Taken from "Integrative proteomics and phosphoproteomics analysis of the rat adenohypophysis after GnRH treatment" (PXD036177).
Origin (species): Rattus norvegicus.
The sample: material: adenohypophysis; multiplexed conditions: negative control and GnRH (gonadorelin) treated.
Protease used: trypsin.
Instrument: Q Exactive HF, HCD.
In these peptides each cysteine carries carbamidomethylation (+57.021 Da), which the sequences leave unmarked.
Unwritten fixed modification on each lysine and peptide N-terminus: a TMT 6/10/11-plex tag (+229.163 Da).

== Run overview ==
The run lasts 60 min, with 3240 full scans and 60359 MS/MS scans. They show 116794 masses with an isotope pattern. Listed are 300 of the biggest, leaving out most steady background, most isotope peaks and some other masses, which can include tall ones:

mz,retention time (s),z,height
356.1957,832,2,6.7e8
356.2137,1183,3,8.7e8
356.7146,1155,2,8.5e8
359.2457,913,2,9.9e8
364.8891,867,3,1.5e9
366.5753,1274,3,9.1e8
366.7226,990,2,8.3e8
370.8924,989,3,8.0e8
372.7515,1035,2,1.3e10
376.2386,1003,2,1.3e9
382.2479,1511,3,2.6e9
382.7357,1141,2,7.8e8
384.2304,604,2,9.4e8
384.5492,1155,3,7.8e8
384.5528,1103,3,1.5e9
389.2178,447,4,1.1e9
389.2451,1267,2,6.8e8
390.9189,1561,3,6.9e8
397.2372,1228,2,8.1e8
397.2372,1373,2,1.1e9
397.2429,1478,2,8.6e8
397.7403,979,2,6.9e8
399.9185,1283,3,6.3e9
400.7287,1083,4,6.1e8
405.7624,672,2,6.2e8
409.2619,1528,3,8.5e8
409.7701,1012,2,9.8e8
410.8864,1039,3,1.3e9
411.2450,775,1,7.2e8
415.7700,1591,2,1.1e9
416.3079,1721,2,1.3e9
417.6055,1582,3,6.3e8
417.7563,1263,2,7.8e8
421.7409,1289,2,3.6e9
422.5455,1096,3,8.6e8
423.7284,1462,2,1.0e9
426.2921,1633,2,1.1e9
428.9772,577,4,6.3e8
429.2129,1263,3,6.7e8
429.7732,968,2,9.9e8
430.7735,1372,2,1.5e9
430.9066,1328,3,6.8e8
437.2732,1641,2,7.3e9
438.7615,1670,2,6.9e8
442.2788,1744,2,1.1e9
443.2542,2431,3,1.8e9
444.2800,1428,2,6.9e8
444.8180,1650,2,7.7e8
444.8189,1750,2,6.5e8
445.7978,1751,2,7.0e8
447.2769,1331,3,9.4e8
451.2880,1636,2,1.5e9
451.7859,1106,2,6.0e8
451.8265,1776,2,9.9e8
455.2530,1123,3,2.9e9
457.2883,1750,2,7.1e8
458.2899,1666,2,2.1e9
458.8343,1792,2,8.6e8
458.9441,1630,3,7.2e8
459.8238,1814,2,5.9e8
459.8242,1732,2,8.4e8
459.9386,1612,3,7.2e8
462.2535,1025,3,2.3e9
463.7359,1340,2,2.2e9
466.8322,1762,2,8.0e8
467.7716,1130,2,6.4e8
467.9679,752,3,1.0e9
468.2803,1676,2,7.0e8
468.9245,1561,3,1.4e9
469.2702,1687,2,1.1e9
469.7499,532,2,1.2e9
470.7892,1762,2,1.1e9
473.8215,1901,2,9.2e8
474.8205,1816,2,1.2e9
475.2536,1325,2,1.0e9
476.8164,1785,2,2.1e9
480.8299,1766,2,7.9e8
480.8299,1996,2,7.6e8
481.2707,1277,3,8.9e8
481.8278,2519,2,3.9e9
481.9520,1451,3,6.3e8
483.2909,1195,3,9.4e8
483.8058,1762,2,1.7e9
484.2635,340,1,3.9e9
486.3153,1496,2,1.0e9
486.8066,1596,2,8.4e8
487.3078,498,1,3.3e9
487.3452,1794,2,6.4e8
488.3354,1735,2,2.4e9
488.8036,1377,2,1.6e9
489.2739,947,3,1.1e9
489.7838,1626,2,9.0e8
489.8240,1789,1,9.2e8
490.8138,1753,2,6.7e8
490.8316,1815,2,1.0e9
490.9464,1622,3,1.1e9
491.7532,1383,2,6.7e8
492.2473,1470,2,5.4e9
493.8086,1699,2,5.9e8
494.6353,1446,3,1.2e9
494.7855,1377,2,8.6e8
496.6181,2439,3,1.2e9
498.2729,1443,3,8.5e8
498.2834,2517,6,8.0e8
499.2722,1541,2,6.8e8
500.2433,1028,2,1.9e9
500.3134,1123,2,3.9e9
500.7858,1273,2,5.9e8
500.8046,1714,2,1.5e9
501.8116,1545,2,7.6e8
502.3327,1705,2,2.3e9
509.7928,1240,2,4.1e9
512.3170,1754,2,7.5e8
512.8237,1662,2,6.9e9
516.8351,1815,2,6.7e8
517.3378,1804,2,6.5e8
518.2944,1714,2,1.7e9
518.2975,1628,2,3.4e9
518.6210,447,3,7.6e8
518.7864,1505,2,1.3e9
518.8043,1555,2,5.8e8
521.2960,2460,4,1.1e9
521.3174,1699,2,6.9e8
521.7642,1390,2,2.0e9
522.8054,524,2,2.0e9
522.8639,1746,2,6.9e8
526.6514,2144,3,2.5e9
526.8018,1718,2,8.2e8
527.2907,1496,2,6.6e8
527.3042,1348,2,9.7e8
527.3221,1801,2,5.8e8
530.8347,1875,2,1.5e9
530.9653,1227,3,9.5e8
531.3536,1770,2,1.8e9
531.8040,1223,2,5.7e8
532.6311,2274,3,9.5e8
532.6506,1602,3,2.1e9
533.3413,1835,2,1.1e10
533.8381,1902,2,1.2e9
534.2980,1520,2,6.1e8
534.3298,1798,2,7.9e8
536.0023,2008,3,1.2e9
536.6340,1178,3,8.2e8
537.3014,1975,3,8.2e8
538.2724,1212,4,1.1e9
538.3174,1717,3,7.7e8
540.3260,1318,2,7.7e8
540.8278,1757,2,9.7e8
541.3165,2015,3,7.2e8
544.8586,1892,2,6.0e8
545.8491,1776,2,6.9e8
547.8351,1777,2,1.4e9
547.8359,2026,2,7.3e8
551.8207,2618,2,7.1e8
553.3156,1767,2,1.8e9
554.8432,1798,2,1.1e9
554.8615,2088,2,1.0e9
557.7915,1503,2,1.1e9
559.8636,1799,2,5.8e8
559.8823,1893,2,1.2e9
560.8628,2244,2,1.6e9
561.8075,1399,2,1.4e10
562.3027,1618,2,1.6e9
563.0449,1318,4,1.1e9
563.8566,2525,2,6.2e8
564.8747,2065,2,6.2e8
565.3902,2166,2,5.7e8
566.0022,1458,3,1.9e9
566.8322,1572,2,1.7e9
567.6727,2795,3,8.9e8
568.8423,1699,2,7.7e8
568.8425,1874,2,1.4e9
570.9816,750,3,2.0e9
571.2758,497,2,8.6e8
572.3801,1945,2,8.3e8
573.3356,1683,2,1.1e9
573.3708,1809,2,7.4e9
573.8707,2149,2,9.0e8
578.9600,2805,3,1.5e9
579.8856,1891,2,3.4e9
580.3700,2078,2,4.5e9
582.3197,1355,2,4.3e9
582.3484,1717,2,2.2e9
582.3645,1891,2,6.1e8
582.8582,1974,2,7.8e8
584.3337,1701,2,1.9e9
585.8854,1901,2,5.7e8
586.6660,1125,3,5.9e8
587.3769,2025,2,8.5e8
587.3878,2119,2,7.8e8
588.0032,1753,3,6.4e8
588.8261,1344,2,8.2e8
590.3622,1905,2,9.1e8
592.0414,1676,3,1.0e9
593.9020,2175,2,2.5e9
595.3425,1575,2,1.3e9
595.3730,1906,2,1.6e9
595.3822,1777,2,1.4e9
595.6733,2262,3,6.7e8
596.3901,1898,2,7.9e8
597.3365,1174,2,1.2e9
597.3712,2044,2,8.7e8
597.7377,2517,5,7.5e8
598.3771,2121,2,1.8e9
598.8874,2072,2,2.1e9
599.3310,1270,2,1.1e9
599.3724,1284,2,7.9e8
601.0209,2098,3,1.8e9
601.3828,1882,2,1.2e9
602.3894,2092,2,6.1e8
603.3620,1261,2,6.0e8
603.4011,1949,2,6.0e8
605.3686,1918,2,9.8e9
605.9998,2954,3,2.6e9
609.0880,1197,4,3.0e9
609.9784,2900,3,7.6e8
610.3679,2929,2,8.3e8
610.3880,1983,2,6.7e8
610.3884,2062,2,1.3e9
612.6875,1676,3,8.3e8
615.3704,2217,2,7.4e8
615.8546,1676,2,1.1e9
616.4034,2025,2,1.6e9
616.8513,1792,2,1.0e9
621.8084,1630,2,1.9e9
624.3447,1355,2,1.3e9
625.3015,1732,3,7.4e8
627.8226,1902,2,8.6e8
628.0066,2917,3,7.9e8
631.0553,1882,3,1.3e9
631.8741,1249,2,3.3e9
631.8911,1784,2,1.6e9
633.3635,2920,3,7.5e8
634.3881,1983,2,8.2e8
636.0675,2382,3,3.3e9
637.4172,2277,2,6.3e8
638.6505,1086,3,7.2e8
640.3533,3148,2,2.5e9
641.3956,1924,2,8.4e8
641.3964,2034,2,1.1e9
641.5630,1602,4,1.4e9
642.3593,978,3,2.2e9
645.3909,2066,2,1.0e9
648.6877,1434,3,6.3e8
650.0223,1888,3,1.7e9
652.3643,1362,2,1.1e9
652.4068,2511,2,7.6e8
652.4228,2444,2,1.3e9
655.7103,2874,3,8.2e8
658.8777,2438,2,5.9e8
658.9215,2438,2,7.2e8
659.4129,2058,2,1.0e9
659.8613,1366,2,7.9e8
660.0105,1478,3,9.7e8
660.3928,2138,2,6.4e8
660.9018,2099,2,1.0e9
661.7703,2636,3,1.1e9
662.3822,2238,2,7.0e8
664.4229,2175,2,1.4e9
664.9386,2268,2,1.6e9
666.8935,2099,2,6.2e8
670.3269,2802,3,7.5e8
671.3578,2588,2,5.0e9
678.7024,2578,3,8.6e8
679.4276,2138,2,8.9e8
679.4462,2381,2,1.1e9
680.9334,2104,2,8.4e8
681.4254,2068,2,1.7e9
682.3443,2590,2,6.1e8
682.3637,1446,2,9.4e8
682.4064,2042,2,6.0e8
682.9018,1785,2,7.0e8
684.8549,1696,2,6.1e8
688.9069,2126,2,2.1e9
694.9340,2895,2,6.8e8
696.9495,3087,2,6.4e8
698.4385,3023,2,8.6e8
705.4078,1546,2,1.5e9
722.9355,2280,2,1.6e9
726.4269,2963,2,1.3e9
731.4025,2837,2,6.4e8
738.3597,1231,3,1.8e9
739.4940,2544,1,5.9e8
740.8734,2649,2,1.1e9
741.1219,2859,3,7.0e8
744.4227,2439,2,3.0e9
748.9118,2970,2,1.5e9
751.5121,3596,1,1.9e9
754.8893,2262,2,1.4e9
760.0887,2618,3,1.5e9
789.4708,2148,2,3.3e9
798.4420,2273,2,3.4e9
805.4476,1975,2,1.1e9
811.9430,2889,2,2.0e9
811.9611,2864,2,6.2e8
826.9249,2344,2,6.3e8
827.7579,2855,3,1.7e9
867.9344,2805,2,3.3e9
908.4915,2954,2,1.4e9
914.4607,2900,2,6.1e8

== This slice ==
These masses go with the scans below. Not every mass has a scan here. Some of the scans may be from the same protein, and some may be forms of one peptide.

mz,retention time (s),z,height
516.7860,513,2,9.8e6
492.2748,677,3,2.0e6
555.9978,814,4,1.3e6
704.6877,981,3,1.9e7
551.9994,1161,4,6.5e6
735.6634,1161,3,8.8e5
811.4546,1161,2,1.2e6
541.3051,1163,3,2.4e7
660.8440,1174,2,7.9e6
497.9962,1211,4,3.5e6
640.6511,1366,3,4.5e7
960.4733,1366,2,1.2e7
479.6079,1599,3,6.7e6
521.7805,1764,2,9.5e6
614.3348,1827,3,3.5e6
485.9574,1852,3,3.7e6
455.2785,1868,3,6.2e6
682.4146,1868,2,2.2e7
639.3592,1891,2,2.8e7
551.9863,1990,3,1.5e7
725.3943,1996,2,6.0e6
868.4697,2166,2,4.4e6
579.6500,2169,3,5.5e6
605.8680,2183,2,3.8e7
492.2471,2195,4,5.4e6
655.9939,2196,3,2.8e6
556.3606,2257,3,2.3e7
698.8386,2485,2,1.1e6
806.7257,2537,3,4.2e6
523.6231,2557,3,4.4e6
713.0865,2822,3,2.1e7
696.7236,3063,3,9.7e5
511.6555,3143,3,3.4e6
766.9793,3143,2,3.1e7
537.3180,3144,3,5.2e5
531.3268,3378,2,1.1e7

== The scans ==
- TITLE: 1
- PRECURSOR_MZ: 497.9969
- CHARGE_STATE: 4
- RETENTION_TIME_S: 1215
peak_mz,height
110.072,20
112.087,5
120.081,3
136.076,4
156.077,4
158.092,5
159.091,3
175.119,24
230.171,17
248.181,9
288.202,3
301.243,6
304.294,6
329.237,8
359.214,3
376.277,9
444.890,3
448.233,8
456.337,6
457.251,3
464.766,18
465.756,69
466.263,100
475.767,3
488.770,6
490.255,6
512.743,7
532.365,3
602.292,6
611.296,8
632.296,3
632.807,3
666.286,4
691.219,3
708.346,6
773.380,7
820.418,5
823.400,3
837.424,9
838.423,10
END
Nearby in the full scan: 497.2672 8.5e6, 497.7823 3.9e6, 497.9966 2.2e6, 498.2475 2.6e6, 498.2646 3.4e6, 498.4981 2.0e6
Plausible peptides:
- ENYHHNIGSPYCLR 0.99
Protein: WD repeat domain 11 (Wdr11, A0A8I6ACB1)
Labelled peaks: 175.12 [y1] | 110.07 [immonium H] | 230.17 [tag ion] | 448.23 [y3] | 611.30 [y4] | 512.74 [b6++] | 773.38 [b4] | 708.35 [y5] | 158.09 [y1-NH3] | 112.09 [immonium R-NH3] | 136.08 [immonium Y] | 288.20 [y2] | 632.30 [b9-H2O++] | 632.81 [b9-NH3++] | 359.21 [b1]

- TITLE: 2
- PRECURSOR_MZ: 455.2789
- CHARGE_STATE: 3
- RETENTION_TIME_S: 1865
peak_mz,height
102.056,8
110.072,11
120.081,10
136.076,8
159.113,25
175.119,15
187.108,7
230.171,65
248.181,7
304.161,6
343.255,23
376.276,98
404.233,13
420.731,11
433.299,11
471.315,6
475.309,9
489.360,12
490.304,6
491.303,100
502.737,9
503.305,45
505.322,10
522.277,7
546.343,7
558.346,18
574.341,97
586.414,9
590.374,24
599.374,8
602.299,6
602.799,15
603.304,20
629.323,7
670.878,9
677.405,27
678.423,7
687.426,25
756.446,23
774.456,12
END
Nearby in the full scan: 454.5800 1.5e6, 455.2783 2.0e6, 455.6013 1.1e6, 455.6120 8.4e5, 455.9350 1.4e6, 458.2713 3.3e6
Plausible peptides:
- SSVALSVDK 0.99
Protein: Microtubule-associated protein 4 (Map4, Q5M7W5)
Labelled peaks: 491.30 [y2] | 376.28 [y1] | 574.34 [b4] | 230.17 [tag ion] | 503.31 [b3] | 677.41 [y4] | 159.11 [int SV-CO] | 687.43 [b5] | 590.37 [y3] | 756.45 [b6-H2O] | 404.23 [b2] | 774.46 [b6] | 475.31 [a3] | 546.34 [a4] | 187.11 [int SV]

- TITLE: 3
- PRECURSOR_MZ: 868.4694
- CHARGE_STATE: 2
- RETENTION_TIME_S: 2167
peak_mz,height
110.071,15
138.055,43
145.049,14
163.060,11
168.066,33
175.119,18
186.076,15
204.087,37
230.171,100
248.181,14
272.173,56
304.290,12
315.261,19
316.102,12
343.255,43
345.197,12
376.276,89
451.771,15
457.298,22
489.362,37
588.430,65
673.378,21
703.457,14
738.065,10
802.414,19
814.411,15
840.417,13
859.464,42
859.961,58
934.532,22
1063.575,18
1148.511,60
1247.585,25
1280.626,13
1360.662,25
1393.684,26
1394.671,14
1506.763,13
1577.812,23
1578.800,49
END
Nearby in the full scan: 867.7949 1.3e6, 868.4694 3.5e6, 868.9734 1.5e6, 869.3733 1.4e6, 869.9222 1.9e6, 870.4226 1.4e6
Plausible peptides:
- LNSEECADVLK 0.99
Protein: WD repeat domain 11 (Wdr11, A0A8I6ACB1)
Labelled peaks: 230.17 [tag ion] | 376.28 [y1] | 588.43 [y3] | 1148.51 [b8] | 859.96 [p-NH3++] | 343.26 [b1] | 859.46 [p-H2O++] | 489.36 [y2] | 1393.68 [y10] | 1360.66 [b10] | 1247.59 [b9] | 457.30 [b2] | 934.53 [y6] | 673.38 [b4] | 802.41 [b5] | 315.26 [a1] | 1063.58 [y7] | 703.46 [y4]

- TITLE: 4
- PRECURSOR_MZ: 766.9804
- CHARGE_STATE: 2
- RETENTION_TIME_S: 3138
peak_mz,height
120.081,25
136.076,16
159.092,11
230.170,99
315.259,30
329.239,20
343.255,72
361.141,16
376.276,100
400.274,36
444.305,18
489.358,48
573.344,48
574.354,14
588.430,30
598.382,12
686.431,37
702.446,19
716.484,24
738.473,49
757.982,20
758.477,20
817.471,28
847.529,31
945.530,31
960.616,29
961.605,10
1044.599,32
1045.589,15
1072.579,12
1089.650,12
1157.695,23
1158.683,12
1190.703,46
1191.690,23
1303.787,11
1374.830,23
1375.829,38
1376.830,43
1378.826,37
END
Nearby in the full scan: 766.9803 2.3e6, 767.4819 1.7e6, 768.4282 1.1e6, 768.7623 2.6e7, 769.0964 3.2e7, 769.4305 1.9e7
Plausible peptides:
- ITELMQVLK 0.99
Protein: ATP-binding cassette sub-family D member 3 (Abcd3, P16970)
Labelled peaks: 376.28 [y1] | 230.17 [tag ion] | 343.26 [b1] | 573.34 [b3] | 489.36 [y2] | 1190.70 [y8] | 686.43 [b4] | 1044.60 [b7] | 945.53 [b6] | 847.53 [y5] | 588.43 [y3] | 315.26 [a1] | 960.62 [y6] | 817.47 [b5] | 716.48 [y4] | 1157.70 [b8] | 757.98 [p-H2O++] | 444.31 [b2] | 1089.65 [y7]

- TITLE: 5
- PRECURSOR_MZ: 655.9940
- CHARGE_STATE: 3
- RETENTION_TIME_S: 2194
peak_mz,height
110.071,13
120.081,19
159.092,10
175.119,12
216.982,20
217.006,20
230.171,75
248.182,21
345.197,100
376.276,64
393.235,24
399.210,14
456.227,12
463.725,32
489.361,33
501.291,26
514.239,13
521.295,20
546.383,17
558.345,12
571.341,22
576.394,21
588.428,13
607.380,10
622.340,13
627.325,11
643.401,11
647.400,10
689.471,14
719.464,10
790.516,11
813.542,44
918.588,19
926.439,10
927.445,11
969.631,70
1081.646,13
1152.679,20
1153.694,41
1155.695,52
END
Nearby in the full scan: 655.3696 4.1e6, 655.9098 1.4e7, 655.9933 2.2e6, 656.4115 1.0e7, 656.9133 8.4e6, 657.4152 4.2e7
Plausible peptides:
- LHTDDDLNWLDHSR 0.90
Protein: Talin 2 (Tln2, D3ZA84)
Labelled peaks: 230.17 [tag ion] | 463.73 [b6++] | 399.21 [y3] | 514.24 [y4] | 110.07 [immonium H] | 175.12 [y1] | 927.45 [y7] | 627.33 [y5] | 159.09 [immonium W] | 926.44 [b6]

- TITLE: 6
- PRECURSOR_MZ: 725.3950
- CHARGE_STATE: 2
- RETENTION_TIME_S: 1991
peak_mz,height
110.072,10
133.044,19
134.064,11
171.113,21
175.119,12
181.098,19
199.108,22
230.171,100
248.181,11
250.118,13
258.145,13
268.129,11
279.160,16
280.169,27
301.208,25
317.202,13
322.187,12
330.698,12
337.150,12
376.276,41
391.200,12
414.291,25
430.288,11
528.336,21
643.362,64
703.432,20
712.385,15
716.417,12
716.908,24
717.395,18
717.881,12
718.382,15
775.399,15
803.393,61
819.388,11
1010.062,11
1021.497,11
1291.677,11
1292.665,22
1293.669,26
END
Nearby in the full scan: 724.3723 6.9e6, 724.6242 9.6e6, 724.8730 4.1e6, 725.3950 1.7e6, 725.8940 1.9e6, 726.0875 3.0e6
Plausible peptides:
- FQEYYNK 0.60
Protein: FYVE and coiled-coil domain-containing protein 1 (Fyco1, D3Z9D2), if the peptide is right
Labelled peaks: 230.17 [tag ion] | 376.28 [y1]

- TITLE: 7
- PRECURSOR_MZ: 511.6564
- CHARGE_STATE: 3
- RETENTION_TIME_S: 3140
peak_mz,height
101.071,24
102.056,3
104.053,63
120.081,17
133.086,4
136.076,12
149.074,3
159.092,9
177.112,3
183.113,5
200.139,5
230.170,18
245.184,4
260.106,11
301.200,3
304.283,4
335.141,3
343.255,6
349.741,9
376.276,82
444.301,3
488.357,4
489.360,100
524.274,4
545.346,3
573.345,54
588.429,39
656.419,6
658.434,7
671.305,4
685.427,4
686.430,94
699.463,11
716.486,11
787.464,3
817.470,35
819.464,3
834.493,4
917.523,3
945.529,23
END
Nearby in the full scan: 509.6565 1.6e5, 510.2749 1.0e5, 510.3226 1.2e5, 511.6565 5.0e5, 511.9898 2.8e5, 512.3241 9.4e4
Same neutral mass as scan 4, in a different charge state and at about the same time. Shared peaks include scan 4's b3, b4, b5, b6, y1, y2, y3 and y4.
Plausible peptides:
- ITELMQVLK 0.99
Protein: ATP-binding cassette sub-family D member 3 (Abcd3, P16970)
Labelled peaks: 489.36 [y2] | 686.43 [b4] | 376.28 [y1] | 104.05 [immonium M] | 573.35 [b3] | 588.43 [y3] | 817.47 [b5] | 101.07 [immonium Q] | 945.53 [b6] | 230.17 [tag ion] | 699.46 [y4-NH3] | 716.49 [y4] | 260.11 [int MQ] | 658.43 [a4] | 343.26 [b1] | 245.18 [y2++] | 102.06 [immonium E] | 545.35 [a3] | 444.30 [b2]

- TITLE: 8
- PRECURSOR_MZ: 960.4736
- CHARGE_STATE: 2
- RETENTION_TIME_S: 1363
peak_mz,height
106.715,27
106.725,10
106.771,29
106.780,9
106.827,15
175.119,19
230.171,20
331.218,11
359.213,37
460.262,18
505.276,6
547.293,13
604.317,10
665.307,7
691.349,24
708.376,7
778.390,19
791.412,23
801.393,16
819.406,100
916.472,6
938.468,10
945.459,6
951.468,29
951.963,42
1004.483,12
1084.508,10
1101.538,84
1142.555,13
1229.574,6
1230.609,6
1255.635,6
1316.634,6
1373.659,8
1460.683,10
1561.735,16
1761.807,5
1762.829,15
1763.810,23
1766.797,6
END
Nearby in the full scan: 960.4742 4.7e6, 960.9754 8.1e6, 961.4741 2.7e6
Plausible peptides:
- ETSGSQPPELCSGVSR 0.99
Protein: Microtubule-associated protein 4 (Map4, Q5M7W5)
Labelled peaks: 819.41 [b6] | 1101.54 [y10] | 951.96 [p-NH3++] | 359.21 [b1] | 951.47 [p-H2O++] | 691.35 [b5] | 791.41 [a6] | 230.17 [tag ion] | 175.12 [y1] | 778.39 [y7] | 460.26 [b2] | 801.39 [b6-H2O] | 1561.74 [y15] | 1142.56 [b9] | 547.29 [b3] | 1004.48 [y9] | 331.22 [a1] | 1460.68 [y14] | 1084.51 [y10-NH3] | 604.32 [b4] | 1373.66 [y13] | 665.31 [y6] | 505.28 [y5] | 1316.63 [y12] | 1255.64 [b10]

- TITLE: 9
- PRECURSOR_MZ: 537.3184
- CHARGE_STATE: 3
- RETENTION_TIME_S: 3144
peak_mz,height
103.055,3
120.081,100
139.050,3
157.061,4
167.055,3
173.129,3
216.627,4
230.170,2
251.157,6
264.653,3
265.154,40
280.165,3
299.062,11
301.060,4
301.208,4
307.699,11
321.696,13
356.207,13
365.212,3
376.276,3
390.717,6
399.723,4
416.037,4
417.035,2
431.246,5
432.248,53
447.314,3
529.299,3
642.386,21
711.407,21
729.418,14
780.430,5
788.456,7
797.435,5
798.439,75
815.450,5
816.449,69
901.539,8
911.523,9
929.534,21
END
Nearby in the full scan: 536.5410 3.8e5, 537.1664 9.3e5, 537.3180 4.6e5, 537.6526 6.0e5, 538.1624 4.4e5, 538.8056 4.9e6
Plausible peptides:
- FQDVLMSLAK 0.45
Protein: Talin 2 (Tln2, D3ZA84), if the peptide is right
Labelled peaks: 120.08 [immonium F] | 815.45 [b5-NH3] | 376.28 [y1] | 447.31 [y2] | 230.17 [tag ion]

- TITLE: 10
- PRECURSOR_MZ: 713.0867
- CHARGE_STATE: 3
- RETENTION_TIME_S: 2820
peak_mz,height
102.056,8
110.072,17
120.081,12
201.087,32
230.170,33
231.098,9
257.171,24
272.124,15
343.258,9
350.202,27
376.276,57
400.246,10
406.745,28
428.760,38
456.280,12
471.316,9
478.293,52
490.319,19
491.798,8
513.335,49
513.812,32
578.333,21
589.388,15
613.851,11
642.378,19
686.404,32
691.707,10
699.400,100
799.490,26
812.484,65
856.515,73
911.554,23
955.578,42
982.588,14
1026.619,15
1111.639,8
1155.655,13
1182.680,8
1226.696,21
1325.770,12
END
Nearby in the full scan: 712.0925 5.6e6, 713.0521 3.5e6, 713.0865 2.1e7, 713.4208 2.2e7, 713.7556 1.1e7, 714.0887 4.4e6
Plausible peptides:
- LQSQLGVAEAVLGEHK 0.99
Protein: FYVE and coiled-coil domain-containing protein 1 (Fyco1, D3Z9D2)
Labelled peaks: 699.40 [y4] | 856.52 [b6] | 812.48 [y5] | 376.28 [y1] | 513.34 [y2] | 955.58 [b7] | 230.17 [tag ion] | 201.09 [int AE] | 686.40 [b4] | 406.75 [y5++] | 350.20 [y4++] | 799.49 [b5] | 257.17 [y2++] | 911.55 [y6] | 1226.70 [b10] | 642.38 [y3] | 110.07 [immonium H] | 1026.62 [b8] | 272.12 [int AEA] | 982.59 [y7] | 1155.66 [b9] | 1325.77 [b11] | 456.28 [y6++] | 471.32 [b2] | 343.26 [b1] | 491.80 [y7++] | 102.06 [immonium E] | 1182.68 [y9] | 1111.64 [y8]

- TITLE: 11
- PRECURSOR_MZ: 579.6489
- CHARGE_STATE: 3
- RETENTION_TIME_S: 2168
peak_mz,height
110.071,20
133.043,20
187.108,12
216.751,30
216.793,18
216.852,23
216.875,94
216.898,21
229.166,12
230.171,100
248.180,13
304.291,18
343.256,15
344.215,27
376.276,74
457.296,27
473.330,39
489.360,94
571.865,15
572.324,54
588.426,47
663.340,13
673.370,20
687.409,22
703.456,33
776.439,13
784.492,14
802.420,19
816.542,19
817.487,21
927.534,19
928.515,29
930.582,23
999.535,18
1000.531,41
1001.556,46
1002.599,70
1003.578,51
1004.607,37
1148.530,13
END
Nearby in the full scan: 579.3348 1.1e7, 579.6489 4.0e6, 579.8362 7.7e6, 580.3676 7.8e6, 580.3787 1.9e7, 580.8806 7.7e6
Plausible peptides:
- LNSEECADVLK as its M+1 isotope 0.99
Protein: WD repeat domain 11 (Wdr11, A0A8I6ACB1)
Labelled peaks: 230.17 [tag ion] | 489.36 [y2] | 376.28 [y1] | 588.43 [y3] | 703.46 [y4] | 457.30 [b2] | 673.37 [b4] | 133.04 [immonium C(cam)] | 802.42 [b5] | 343.26 [b1] | 1148.53 [b8]

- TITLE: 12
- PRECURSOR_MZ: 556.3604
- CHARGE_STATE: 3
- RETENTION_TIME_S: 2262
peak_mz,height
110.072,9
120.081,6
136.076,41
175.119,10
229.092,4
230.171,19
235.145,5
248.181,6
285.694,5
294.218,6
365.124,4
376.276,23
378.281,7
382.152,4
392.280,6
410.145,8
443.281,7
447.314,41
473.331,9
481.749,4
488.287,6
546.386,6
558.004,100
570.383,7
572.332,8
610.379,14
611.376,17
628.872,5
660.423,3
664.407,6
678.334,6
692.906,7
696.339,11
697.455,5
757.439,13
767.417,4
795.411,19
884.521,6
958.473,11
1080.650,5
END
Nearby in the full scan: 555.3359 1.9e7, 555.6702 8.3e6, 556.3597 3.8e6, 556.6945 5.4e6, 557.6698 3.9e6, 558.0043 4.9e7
Plausible peptides:
- KPVPLIESGIR 0.90
Protein: THUMP domain containing 3 (Thumpd3, A0A8I6A2Z6)
Labelled peaks: 230.17 [tag ion] | 175.12 [y1] | 884.52 [y8] | 392.28 [b3++] | 294.22 [b1++] | 1080.65 [y10]

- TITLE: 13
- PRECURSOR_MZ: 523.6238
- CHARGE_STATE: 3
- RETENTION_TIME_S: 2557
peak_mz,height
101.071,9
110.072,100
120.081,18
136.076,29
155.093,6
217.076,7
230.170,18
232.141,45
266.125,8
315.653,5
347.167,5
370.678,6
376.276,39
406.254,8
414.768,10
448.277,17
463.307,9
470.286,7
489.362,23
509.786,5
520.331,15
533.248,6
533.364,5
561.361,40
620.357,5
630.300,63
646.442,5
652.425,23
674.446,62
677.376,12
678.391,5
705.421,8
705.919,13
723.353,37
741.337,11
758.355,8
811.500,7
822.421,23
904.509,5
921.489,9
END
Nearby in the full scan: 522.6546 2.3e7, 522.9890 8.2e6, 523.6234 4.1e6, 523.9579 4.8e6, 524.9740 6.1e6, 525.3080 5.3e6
Plausible peptides:
- AFLLHQPWN[Deamidated]GR 0.99
Protein: WD repeat domain 11 (Wdr11, A0A8I6ACB1)
Labelled peaks: 110.07 [immonium H] | 630.30 [y5] | 674.45 [b4] | 232.14 [y2] | 561.36 [b3] | 120.08 [immonium F] | 230.17 [tag ion] | 448.28 [b2] | 741.34 [y6-NH3] | 101.07 [immonium Q] | 758.36 [y6] | 406.25 [b5++] | 266.13 [int HQ] | 811.50 [b5] | 470.29 [b6++] | 533.25 [y4] | 347.17 [y3] | 533.36 [a3] | 315.65 [y5++]

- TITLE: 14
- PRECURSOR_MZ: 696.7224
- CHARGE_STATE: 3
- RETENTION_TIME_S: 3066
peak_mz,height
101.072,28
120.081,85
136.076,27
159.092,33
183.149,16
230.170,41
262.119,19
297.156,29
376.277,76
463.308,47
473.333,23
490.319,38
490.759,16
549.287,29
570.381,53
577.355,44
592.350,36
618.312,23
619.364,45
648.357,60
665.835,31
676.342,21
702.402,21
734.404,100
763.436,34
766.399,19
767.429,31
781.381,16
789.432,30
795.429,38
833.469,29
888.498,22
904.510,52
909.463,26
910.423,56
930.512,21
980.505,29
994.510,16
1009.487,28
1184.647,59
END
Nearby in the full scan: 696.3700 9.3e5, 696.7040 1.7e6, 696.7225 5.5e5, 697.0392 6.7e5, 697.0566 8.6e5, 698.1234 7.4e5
Plausible peptides:
- AFTGQVAPAQVLEVLCR 0.90
Protein: Hydroxyacylglutathione hydrolase-like (Haghl, A0ABK0L628)
Labelled peaks: 734.40 [b5] | 120.08 [immonium F] | 1184.65 [y10] | 904.51 [b7] | 230.17 [tag ion] | 789.43 [y6] | 833.47 [b6] | 297.16 [int PAQ] | 101.07 [immonium Q] | 888.50 [y7] | 676.34 [y5]
Probably mixed in: GFDVFNALDLM[Oxidation]ENK, 3+, precursor 696.37. Ions: 376.28 [y1] | 490.32 [y2] | 549.29 [b3] | 619.36 [y3] | 648.36 [b4] | 766.40 [y4] | 795.43 [b5] | 909.46 [b6] | 980.51 [b7] | 994.51 [y6]

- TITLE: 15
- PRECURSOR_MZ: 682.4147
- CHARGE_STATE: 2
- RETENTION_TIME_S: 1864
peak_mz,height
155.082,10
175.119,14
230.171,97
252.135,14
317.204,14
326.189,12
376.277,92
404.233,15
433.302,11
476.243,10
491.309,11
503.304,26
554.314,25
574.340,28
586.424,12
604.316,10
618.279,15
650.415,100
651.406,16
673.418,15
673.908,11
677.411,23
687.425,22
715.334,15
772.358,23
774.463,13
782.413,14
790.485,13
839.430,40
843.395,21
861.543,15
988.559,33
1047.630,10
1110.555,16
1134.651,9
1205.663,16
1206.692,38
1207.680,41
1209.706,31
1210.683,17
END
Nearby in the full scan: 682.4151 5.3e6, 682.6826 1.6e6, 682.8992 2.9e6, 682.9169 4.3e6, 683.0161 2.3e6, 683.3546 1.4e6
Same neutral mass as scan 2, in a different charge state and at about the same time. Shared peaks include scan 2's b2, b3, b4, b5, b6, y1, y2 and y4.
Plausible peptides:
- SSVALSVDK 0.99
Protein: Microtubule-associated protein 4 (Map4, Q5M7W5)
Labelled peaks: 230.17 [tag ion] | 376.28 [y1] | 988.56 [b8] | 574.34 [b4] | 503.30 [b3] | 677.41 [y4] | 687.43 [b5] | 404.23 [b2] | 673.42 [p-H2O++] | 317.20 [b1] | 774.46 [b6] | 790.49 [y5] | 491.31 [y2] | 673.91 [p-NH3++] | 1047.63 [y8]

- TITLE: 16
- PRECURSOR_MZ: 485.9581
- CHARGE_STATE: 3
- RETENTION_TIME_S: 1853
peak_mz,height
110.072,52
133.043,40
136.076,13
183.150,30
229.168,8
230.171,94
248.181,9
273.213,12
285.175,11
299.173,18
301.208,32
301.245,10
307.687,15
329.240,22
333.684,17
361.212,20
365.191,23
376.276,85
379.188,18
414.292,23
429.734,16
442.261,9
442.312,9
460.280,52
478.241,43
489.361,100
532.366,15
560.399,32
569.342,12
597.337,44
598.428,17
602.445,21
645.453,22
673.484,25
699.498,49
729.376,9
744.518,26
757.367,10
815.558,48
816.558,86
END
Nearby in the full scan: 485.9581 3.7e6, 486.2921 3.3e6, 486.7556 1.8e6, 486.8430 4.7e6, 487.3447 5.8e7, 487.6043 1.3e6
Plausible peptides:
- MVHCPILK 0.99
Protein: Retinoic acid receptor responder protein 2 (Rarres2, Q5BK77)
Labelled peaks: 489.36 [y2] | 230.17 [tag ion] | 376.28 [y1] | 110.07 [immonium H] | 460.28 [b2] | 699.50 [y4] | 597.34 [b3] | 133.04 [immonium C(cam)] | 602.45 [y3] | 361.21 [b1] | 299.17 [b3++] | 379.19 [b4++] | 569.34 [a3] | 757.37 [b4] | 729.38 [a4]

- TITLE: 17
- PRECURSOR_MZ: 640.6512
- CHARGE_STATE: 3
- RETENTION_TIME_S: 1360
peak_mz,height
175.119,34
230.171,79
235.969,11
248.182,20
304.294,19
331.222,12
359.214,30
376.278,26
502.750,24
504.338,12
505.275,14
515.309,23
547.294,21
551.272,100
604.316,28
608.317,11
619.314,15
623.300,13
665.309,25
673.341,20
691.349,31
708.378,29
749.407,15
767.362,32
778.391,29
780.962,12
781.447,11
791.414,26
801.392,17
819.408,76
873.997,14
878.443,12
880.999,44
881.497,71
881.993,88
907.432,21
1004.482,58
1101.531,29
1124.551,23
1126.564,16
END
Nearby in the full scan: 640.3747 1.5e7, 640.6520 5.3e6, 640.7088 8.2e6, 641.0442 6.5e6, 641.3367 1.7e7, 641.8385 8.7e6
Same neutral mass as scan 8, at another charge and at about the same time. Recurring here: scan 8's b5, b6, y1, y5, y6, y7, y9 and y10.
Plausible peptides:
- ETSGSQPPELCSGVSR 0.99
Protein: Microtubule-associated protein 4 (Map4, Q5M7W5)
Labelled peaks: 551.27 [y10++] | 230.17 [tag ion] | 819.41 [b6] | 1004.48 [y9] | 175.12 [y1] | 691.35 [b5] | 359.21 [b1] | 778.39 [y7] | 1101.53 [y10] | 604.32 [b4] | 791.41 [a6] | 665.31 [y6] | 502.75 [y9++] | 1124.55 [b9-H2O] | 547.29 [b3] | 907.43 [y8] | 673.34 [b5-H2O] | 801.39 [b6-H2O] | 505.28 [y5] | 331.22 [a1]

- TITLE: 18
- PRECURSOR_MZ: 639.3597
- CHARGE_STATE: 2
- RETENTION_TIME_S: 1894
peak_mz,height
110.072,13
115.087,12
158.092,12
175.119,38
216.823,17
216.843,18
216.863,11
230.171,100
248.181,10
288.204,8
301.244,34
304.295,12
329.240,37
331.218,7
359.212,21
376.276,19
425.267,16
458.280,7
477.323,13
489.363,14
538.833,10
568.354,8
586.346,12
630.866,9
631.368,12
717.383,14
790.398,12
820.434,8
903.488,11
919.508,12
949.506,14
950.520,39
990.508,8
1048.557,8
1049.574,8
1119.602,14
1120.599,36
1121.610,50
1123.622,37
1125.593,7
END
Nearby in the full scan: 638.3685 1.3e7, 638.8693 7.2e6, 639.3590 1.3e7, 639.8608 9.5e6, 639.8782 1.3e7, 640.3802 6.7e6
Plausible peptides:
- EVQMVSSLR 0.99
Protein: WD repeat domain 11 (Wdr11, A0A8I6ACB1)
Labelled peaks: 230.17 [tag ion] | 175.12 [y1] | 359.21 [b1] | 717.38 [b4] | 586.35 [b3] | 919.51 [y8] | 158.09 [y1-NH3] | 903.49 [b6] | 288.20 [y2] | 990.51 [b7] | 820.43 [y7] | 458.28 [b2] | 331.22 [a1]

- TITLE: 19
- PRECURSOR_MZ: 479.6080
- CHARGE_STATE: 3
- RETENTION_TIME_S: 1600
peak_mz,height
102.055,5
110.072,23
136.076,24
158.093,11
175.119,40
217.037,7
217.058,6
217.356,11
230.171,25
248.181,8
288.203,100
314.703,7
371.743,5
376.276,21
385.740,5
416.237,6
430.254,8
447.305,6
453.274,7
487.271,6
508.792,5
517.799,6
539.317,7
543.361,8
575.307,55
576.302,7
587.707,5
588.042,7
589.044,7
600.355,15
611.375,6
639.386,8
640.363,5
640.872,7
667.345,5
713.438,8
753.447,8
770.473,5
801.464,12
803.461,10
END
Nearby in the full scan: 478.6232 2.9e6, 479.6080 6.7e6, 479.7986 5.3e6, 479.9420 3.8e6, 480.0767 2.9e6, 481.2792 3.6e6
Plausible peptides:
- RLEAAYTDLR 0.99
Protein: Tubulin-specific chaperone A (Tbca, Q6PEC1)
Labelled peaks: 288.20 [y2] | 575.31 [b8++] | 175.12 [y1] | 230.17 [tag ion] | 136.08 [immonium Y] | 158.09 [y1-NH3] | 753.45 [b5-NH3] | 314.70 [b3++] | 611.38 [b3-NH3] | 517.80 [b7++] | 102.06 [immonium E] | 385.74 [b5++] | 770.47 [b5] | 508.79 [b7-H2O++] | 667.35 [y5]

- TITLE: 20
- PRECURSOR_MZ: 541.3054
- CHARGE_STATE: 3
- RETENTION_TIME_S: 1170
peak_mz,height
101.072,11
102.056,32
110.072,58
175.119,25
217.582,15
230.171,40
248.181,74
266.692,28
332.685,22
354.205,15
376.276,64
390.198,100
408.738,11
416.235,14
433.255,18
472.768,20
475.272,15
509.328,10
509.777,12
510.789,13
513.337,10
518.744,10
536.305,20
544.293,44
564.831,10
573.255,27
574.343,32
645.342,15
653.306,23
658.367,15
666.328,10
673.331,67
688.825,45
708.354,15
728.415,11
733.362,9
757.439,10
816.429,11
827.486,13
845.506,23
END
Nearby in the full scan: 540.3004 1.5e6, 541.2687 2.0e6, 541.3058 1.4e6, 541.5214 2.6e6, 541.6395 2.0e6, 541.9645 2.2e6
Plausible peptides:
- QLQEHVQQLNR 0.90
Protein: FYVE and coiled-coil domain-containing protein 1 (Fyco1, D3Z9D2)
Labelled peaks: 110.07 [immonium H] | 230.17 [tag ion] | 102.06 [immonium E] | 175.12 [y1] | 658.37 [y5] | 101.07 [immonium Q] | 728.42 [b4] | 757.44 [y6]

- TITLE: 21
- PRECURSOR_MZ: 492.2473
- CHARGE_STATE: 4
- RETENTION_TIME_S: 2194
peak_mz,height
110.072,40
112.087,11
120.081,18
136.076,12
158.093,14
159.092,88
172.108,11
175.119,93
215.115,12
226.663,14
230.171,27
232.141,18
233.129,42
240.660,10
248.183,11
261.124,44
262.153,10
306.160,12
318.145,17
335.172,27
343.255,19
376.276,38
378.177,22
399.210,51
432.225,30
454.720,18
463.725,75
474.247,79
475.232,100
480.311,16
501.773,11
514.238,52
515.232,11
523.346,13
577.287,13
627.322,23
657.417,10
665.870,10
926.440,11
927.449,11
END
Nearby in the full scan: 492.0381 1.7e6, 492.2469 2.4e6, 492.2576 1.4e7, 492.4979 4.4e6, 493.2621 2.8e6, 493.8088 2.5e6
The same neutral mass as scan 5, at another charge and at about the same time. Shared peaks include scan 5's b6, b6++, y1, y3, y4, y5 and y7.
Plausible peptides:
- LHTDDDLNWLDHSR 0.99
Protein: Talin 2 (Tln2, D3ZA84)
Labelled peaks: 175.12 [y1] | 159.09 [immonium W] | 463.73 [b6++] | 514.24 [y4] | 399.21 [y3] | 110.07 [immonium H] | 230.17 [tag ion] | 627.32 [y5] | 343.26 [b1] | 454.72 [b6-H2O++] | 480.31 [b2] | 158.09 [y1-NH3] | 577.29 [b8++] | 112.09 [immonium R-NH3] | 927.45 [y7] | 926.44 [b6] | 240.66 [b2++] | 262.15 [y2]

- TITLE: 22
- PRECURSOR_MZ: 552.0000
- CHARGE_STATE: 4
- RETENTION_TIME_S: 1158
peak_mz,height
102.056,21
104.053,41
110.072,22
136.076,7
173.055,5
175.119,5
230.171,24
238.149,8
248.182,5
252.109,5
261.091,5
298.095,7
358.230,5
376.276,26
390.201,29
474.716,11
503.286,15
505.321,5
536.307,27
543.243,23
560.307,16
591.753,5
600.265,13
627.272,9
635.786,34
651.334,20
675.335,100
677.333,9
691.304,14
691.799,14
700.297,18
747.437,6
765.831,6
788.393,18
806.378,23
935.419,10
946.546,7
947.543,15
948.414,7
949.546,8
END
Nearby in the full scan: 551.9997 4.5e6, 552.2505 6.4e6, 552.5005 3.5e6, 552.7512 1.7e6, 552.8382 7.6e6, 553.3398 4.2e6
Plausible peptides:
- CLGDMEANHCHDCK 0.99
Protein: FYVE and coiled-coil domain-containing protein 1 (Fyco1, D3Z9D2)
Labelled peaks: 675.34 [b4] | 104.05 [immonium M] | 635.79 [y8++] | 390.20 [b1] | 536.31 [y2] | 376.28 [y1] | 230.17 [tag ion] | 543.24 [y6++] | 806.38 [b5] | 110.07 [immonium H] | 102.06 [immonium E] | 651.33 [y3] | 788.39 [y4] | 560.31 [b3] | 503.29 [b2] | 691.80 [y9-NH3++] | 691.30 [y9-H2O++] | 600.27 [y7++] | 474.72 [y5++] | 935.42 [b6] | 627.27 [y8-NH3++] | 298.10 [int HC] | 765.83 [y10++] | 173.06 [int GD] | 252.11 [int NH] | 261.09 [int ME] | 591.75 [y7-NH3++]

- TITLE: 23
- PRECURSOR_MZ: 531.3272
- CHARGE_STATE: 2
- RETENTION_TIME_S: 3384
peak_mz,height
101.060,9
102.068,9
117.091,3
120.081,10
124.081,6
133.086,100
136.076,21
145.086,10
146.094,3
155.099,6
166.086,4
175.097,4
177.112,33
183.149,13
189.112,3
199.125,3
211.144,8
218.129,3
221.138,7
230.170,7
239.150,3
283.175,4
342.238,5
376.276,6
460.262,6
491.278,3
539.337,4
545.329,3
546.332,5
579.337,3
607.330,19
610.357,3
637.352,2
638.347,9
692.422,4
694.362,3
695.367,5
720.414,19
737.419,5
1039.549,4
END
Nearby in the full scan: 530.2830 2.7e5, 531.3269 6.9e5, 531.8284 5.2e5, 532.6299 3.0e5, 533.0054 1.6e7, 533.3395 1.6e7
Plausible peptides:
- TEFLPLL 0.50
- TEFIPLL 0.25
Protein: Microtubule-associated protein 4 (Map4, Q5M7W5) (or a close relative), if the peptide is right
Labelled peaks, taking the likeliest candidate: 607.33 [b3] | 720.41 [b4] | 120.08 [immonium F] | 230.17 [tag ion] | 460.26 [b2] | 342.24 [y3] | 692.42 [a4] | 579.34 [a3]

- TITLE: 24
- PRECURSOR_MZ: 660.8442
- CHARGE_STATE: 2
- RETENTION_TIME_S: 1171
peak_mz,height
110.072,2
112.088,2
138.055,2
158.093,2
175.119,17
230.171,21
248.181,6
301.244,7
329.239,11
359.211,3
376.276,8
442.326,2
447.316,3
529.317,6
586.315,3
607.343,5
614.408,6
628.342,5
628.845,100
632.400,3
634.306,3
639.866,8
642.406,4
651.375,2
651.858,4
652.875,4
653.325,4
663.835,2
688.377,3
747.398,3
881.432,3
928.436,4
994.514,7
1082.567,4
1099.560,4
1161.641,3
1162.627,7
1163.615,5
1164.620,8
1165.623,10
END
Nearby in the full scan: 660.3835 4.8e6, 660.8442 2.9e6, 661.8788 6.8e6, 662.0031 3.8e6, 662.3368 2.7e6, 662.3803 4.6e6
Plausible peptides:
- VAEIM[Oxidation]QNDR 0.99
Protein: Protein phosphatase 1L (Ppm1l, A6J5N2)
Labelled peaks: 628.85 [p-CH4SO++] | 230.17 [tag ion] | 175.12 [y1] | 329.24 [b1] | 301.24 [a1] | 614.41 [a4] | 529.32 [b3] | 642.41 [b4] | 1082.57 [b8-CH4SO] | 112.09 [immonium R-NH3] | 158.09 [y1-NH3]

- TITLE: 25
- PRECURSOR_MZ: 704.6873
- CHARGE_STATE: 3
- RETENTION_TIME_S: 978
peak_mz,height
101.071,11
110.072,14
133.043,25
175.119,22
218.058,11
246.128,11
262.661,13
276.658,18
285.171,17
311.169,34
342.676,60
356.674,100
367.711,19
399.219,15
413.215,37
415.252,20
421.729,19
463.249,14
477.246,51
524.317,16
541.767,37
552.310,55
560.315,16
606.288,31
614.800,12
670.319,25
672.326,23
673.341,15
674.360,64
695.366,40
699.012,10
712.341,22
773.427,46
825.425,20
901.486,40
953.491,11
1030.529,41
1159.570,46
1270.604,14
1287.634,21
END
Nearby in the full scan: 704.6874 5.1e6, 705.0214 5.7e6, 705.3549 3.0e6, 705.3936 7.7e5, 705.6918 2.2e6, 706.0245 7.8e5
Plausible peptides:
- GQHCLQEEQVNNATVR 0.99
Protein: FYVE and coiled-coil domain-containing protein 1 (Fyco1, D3Z9D2)
Labelled peaks: 356.67 [b4++] | 674.36 [y6] | 552.31 [b3] | 477.25 [b6++] | 773.43 [y7] | 1159.57 [y10] | 1030.53 [y9] | 901.49 [y8] | 541.77 [b7++] | 413.22 [b5++] | 606.29 [b8++] | 670.32 [b9++] | 133.04 [immonium C(cam)] | 712.34 [b4] | 175.12 [y1] | 1287.63 [y11] | 825.43 [b5] | 415.25 [b2] | 276.66 [b3++] | 524.32 [a3] | 560.32 [y5] | 1270.60 [y11-NH3] | 110.07 [immonium H] | 953.49 [b6] | 101.07 [immonium Q] | 699.01 [p-NH3+++]

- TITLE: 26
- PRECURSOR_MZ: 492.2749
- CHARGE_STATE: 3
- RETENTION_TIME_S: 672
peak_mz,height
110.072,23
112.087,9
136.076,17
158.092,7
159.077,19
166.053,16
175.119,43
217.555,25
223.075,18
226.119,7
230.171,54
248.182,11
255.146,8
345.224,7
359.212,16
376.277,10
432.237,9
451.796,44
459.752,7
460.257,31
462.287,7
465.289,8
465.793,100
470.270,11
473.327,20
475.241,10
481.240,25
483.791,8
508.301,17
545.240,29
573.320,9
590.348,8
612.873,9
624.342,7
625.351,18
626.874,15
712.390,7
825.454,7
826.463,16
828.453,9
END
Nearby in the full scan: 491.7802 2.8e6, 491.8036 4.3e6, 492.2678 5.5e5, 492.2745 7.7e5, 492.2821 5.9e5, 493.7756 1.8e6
Plausible peptides: no peptide assigned

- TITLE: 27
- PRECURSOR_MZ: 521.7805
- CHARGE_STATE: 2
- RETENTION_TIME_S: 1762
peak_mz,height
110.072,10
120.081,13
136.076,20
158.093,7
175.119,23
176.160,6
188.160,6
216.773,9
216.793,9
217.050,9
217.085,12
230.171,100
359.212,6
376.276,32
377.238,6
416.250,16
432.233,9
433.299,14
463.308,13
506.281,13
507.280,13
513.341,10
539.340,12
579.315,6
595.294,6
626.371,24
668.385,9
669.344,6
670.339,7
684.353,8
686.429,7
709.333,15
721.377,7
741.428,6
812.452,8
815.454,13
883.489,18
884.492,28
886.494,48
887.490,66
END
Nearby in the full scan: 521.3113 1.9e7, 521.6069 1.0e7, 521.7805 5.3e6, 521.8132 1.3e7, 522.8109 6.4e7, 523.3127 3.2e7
Plausible peptides:
- ETGFGFR 0.35
Protein: RCG56244, isoform CRA_a (rCG_56244, A6IBD5), if the peptide is right
Labelled peaks: 230.17 [tag ion] | 175.12 [y1] | 120.08 [immonium F] | 684.35 [y6] | 158.09 [y1-NH3] | 721.38 [b5] | 359.21 [b1]

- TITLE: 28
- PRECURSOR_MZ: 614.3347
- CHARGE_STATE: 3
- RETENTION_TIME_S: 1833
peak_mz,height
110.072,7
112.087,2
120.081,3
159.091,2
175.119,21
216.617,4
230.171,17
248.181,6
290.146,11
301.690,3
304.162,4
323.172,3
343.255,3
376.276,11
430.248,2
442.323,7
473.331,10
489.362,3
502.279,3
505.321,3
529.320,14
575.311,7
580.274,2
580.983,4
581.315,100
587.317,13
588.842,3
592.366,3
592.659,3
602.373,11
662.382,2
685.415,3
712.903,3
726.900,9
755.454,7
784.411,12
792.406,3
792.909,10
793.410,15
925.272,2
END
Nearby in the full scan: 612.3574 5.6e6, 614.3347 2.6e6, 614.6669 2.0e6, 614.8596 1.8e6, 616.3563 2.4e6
Plausible peptides:
- EAVPPQAGEMPEK 0.90
Protein: FYVE and coiled-coil domain-containing protein 1 (Fyco1, D3Z9D2)
Labelled peaks: 230.17 [tag ion] | 529.32 [b3] | 376.28 [y1] | 602.37 [y3] | 301.69 [y3++] | 505.32 [y2] | 430.25 [b2]

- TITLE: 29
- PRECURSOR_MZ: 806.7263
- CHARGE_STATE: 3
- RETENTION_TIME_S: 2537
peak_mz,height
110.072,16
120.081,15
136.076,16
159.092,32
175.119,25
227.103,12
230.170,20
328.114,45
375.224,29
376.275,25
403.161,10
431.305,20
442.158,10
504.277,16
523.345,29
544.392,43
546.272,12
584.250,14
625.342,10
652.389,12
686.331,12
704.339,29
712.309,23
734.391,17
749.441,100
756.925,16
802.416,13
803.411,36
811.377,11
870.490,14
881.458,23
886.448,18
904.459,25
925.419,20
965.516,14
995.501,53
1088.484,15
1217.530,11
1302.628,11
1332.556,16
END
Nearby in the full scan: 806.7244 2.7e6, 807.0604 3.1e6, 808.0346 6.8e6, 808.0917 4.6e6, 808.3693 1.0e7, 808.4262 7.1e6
Plausible peptides:
- SQSTTFNPDDMSEPEFK 0.99
Protein: PPFIA binding protein 1 (Ppfibp1, A0A8I6ATF2)
Labelled peaks: 749.44 [y4] | 995.50 [b7] | 328.11 [int PDD] | 523.35 [y2] | 375.22 [y4++] | 376.28 [y1] | 881.46 [b6] | 230.17 [tag ion] | 734.39 [b5] | 120.08 [immonium F] | 965.52 [y6] | 652.39 [y3] | 442.16 [int NPDD]

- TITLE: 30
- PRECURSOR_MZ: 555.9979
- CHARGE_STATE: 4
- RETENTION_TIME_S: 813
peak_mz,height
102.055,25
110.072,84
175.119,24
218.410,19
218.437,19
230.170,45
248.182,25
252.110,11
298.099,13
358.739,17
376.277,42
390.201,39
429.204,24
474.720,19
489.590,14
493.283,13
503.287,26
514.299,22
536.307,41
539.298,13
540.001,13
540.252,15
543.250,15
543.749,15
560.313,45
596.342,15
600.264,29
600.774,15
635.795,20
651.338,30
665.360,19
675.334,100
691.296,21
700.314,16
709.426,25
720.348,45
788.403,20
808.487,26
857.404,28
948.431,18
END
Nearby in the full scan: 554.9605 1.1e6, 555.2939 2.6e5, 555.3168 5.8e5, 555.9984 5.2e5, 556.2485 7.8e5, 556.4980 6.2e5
Compared with scan 22, the neutral mass is about 15.99 Da heavier. Shared peaks include that scan's y1, y2, y3, y4, y5++, y6++, y7++ and y8++.
Plausible peptides:
- CLGDM[Oxidation]EANHCHDCK 0.99
Protein: FYVE and coiled-coil domain-containing protein 1 (Fyco1, D3Z9D2)
Labelled peaks: 675.33 [b4] | 110.07 [immonium H] | 560.31 [b3] | 230.17 [tag ion] | 376.28 [y1] | 536.31 [y2] | 390.20 [b1] | 651.34 [y3] | 600.26 [y7++] | 503.29 [b2] | 102.06 [immonium E] | 691.30 [y9-H2O++] | 635.80 [y8++] | 788.40 [y4] | 474.72 [y5++] | 948.43 [y5] | 700.31 [y9++] | 540.25 [p-CH4SO++++ isotope] | 543.75 [y6++ isotope] | 543.25 [y6++] | 540.00 [p-CH4SO++++] | 298.10 [int HC] | 252.11 [int NH]

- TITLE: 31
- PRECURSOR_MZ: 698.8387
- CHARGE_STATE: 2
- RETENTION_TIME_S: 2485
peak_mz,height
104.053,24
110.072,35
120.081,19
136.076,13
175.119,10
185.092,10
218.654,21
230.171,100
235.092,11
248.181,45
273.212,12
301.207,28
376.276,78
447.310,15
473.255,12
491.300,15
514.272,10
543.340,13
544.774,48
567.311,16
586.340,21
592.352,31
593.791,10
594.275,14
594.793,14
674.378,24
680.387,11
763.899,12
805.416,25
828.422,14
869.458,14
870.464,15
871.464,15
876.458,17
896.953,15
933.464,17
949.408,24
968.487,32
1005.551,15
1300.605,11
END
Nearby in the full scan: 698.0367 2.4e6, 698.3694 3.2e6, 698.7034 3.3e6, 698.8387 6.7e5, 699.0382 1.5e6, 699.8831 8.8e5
Plausible peptides:
- ALEMMAGQTTD 0.99
Protein: Microtubule-associated protein 4 (Map4, Q5M7W5)
Labelled peaks: 230.17 [tag ion] | 301.21 [b1] | 805.42 [b5] | 674.38 [b4] | 104.05 [immonium M] | 933.46 [b7] | 876.46 [b6] | 543.34 [b3] | 273.21 [a1] | 235.09 [y2]

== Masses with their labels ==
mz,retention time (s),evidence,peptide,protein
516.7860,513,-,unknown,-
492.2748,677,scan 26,unknown,-
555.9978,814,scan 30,CLGDM[Oxidation]EANHCHDCK,Fyco1
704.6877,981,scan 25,GQHCLQEEQVNNATVR,Fyco1
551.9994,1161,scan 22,CLGDMEANHCHDCK,Fyco1
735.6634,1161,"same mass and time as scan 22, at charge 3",CLGDMEANHCHDCK,Fyco1
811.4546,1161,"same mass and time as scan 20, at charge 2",QLQEHVQQLNR,Fyco1
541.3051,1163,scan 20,QLQEHVQQLNR,Fyco1
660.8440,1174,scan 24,VAEIM[Oxidation]QNDR,Ppm1l
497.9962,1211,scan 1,ENYHHNIGSPYCLR,Wdr11
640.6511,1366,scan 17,ETSGSQPPELCSGVSR,Map4
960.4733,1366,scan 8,ETSGSQPPELCSGVSR,Map4
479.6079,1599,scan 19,RLEAAYTDLR,Tbca
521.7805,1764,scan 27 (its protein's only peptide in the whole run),ETGFGFR (only a guess),"RCG56244, isoform CRA_a (A6IBD5), if the peptide is right (rests on one peptide)"
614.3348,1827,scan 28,EAVPPQAGEMPEK,Fyco1
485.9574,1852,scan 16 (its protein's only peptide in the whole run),MVHCPILK,Rarres2 (rests on one peptide)
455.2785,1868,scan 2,SSVALSVDK,Map4
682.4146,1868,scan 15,SSVALSVDK,Map4
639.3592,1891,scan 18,EVQMVSSLR,Wdr11
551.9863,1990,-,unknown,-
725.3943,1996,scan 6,FQEYYNK (uncertain),"Fyco1, if the peptide is right"
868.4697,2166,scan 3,LNSEECADVLK,Wdr11
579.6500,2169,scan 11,LNSEECADVLK as its M+1 isotope,Wdr11
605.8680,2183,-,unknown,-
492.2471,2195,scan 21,LHTDDDLNWLDHSR,Tln2
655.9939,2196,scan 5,LHTDDDLNWLDHSR,Tln2
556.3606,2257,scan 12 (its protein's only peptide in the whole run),KPVPLIESGIR,Thumpd3 (rests on one peptide)
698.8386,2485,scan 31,ALEMMAGQTTD,Map4
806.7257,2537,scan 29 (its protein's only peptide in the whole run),SQSTTFNPDDMSEPEFK,Ppfibp1 (rests on one peptide)
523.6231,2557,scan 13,AFLLHQPWN[Deamidated]GR,Wdr11
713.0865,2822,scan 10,LQSQLGVAEAVLGEHK,Fyco1
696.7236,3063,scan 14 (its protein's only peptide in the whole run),AFTGQVAPAQVLEVLCR,Haghl (rests on one peptide)
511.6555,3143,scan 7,ITELMQVLK,Abcd3
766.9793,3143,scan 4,ITELMQVLK,Abcd3
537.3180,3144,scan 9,FQDVLMSLAK (only a guess),"Tln2, if the peptide is right"
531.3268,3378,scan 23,TEFLPLL (uncertain),"Map4 (or a close relative), if the peptide is right"

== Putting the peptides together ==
- Scans 1, 3, 11, 13 and 18: 4 peptides of WD repeat domain 11 (Wdr11, A0A8I6ACB1). These scans cover residues 72-85, 781-789, 857-867 and 1100-1110 of its 1224 residues.
- Scans 2, 8, 15, 17 and 31: 3 peptides of Microtubule-associated protein 4 (Map4, Q5M7W5). These scans cover residues 240-250, 627-642 and 872-880 of its 1057 residues. Scan 23 may belong here too.
- Scans 10, 20, 22, 25, 28 and 30: 5 peptides of FYVE and coiled-coil domain-containing protein 1 (Fyco1, D3Z9D2). These scans cover residues 247-257, 557-585, 782-797 and 1143-1156 of its 1451 residues. Scan 6 may belong here too.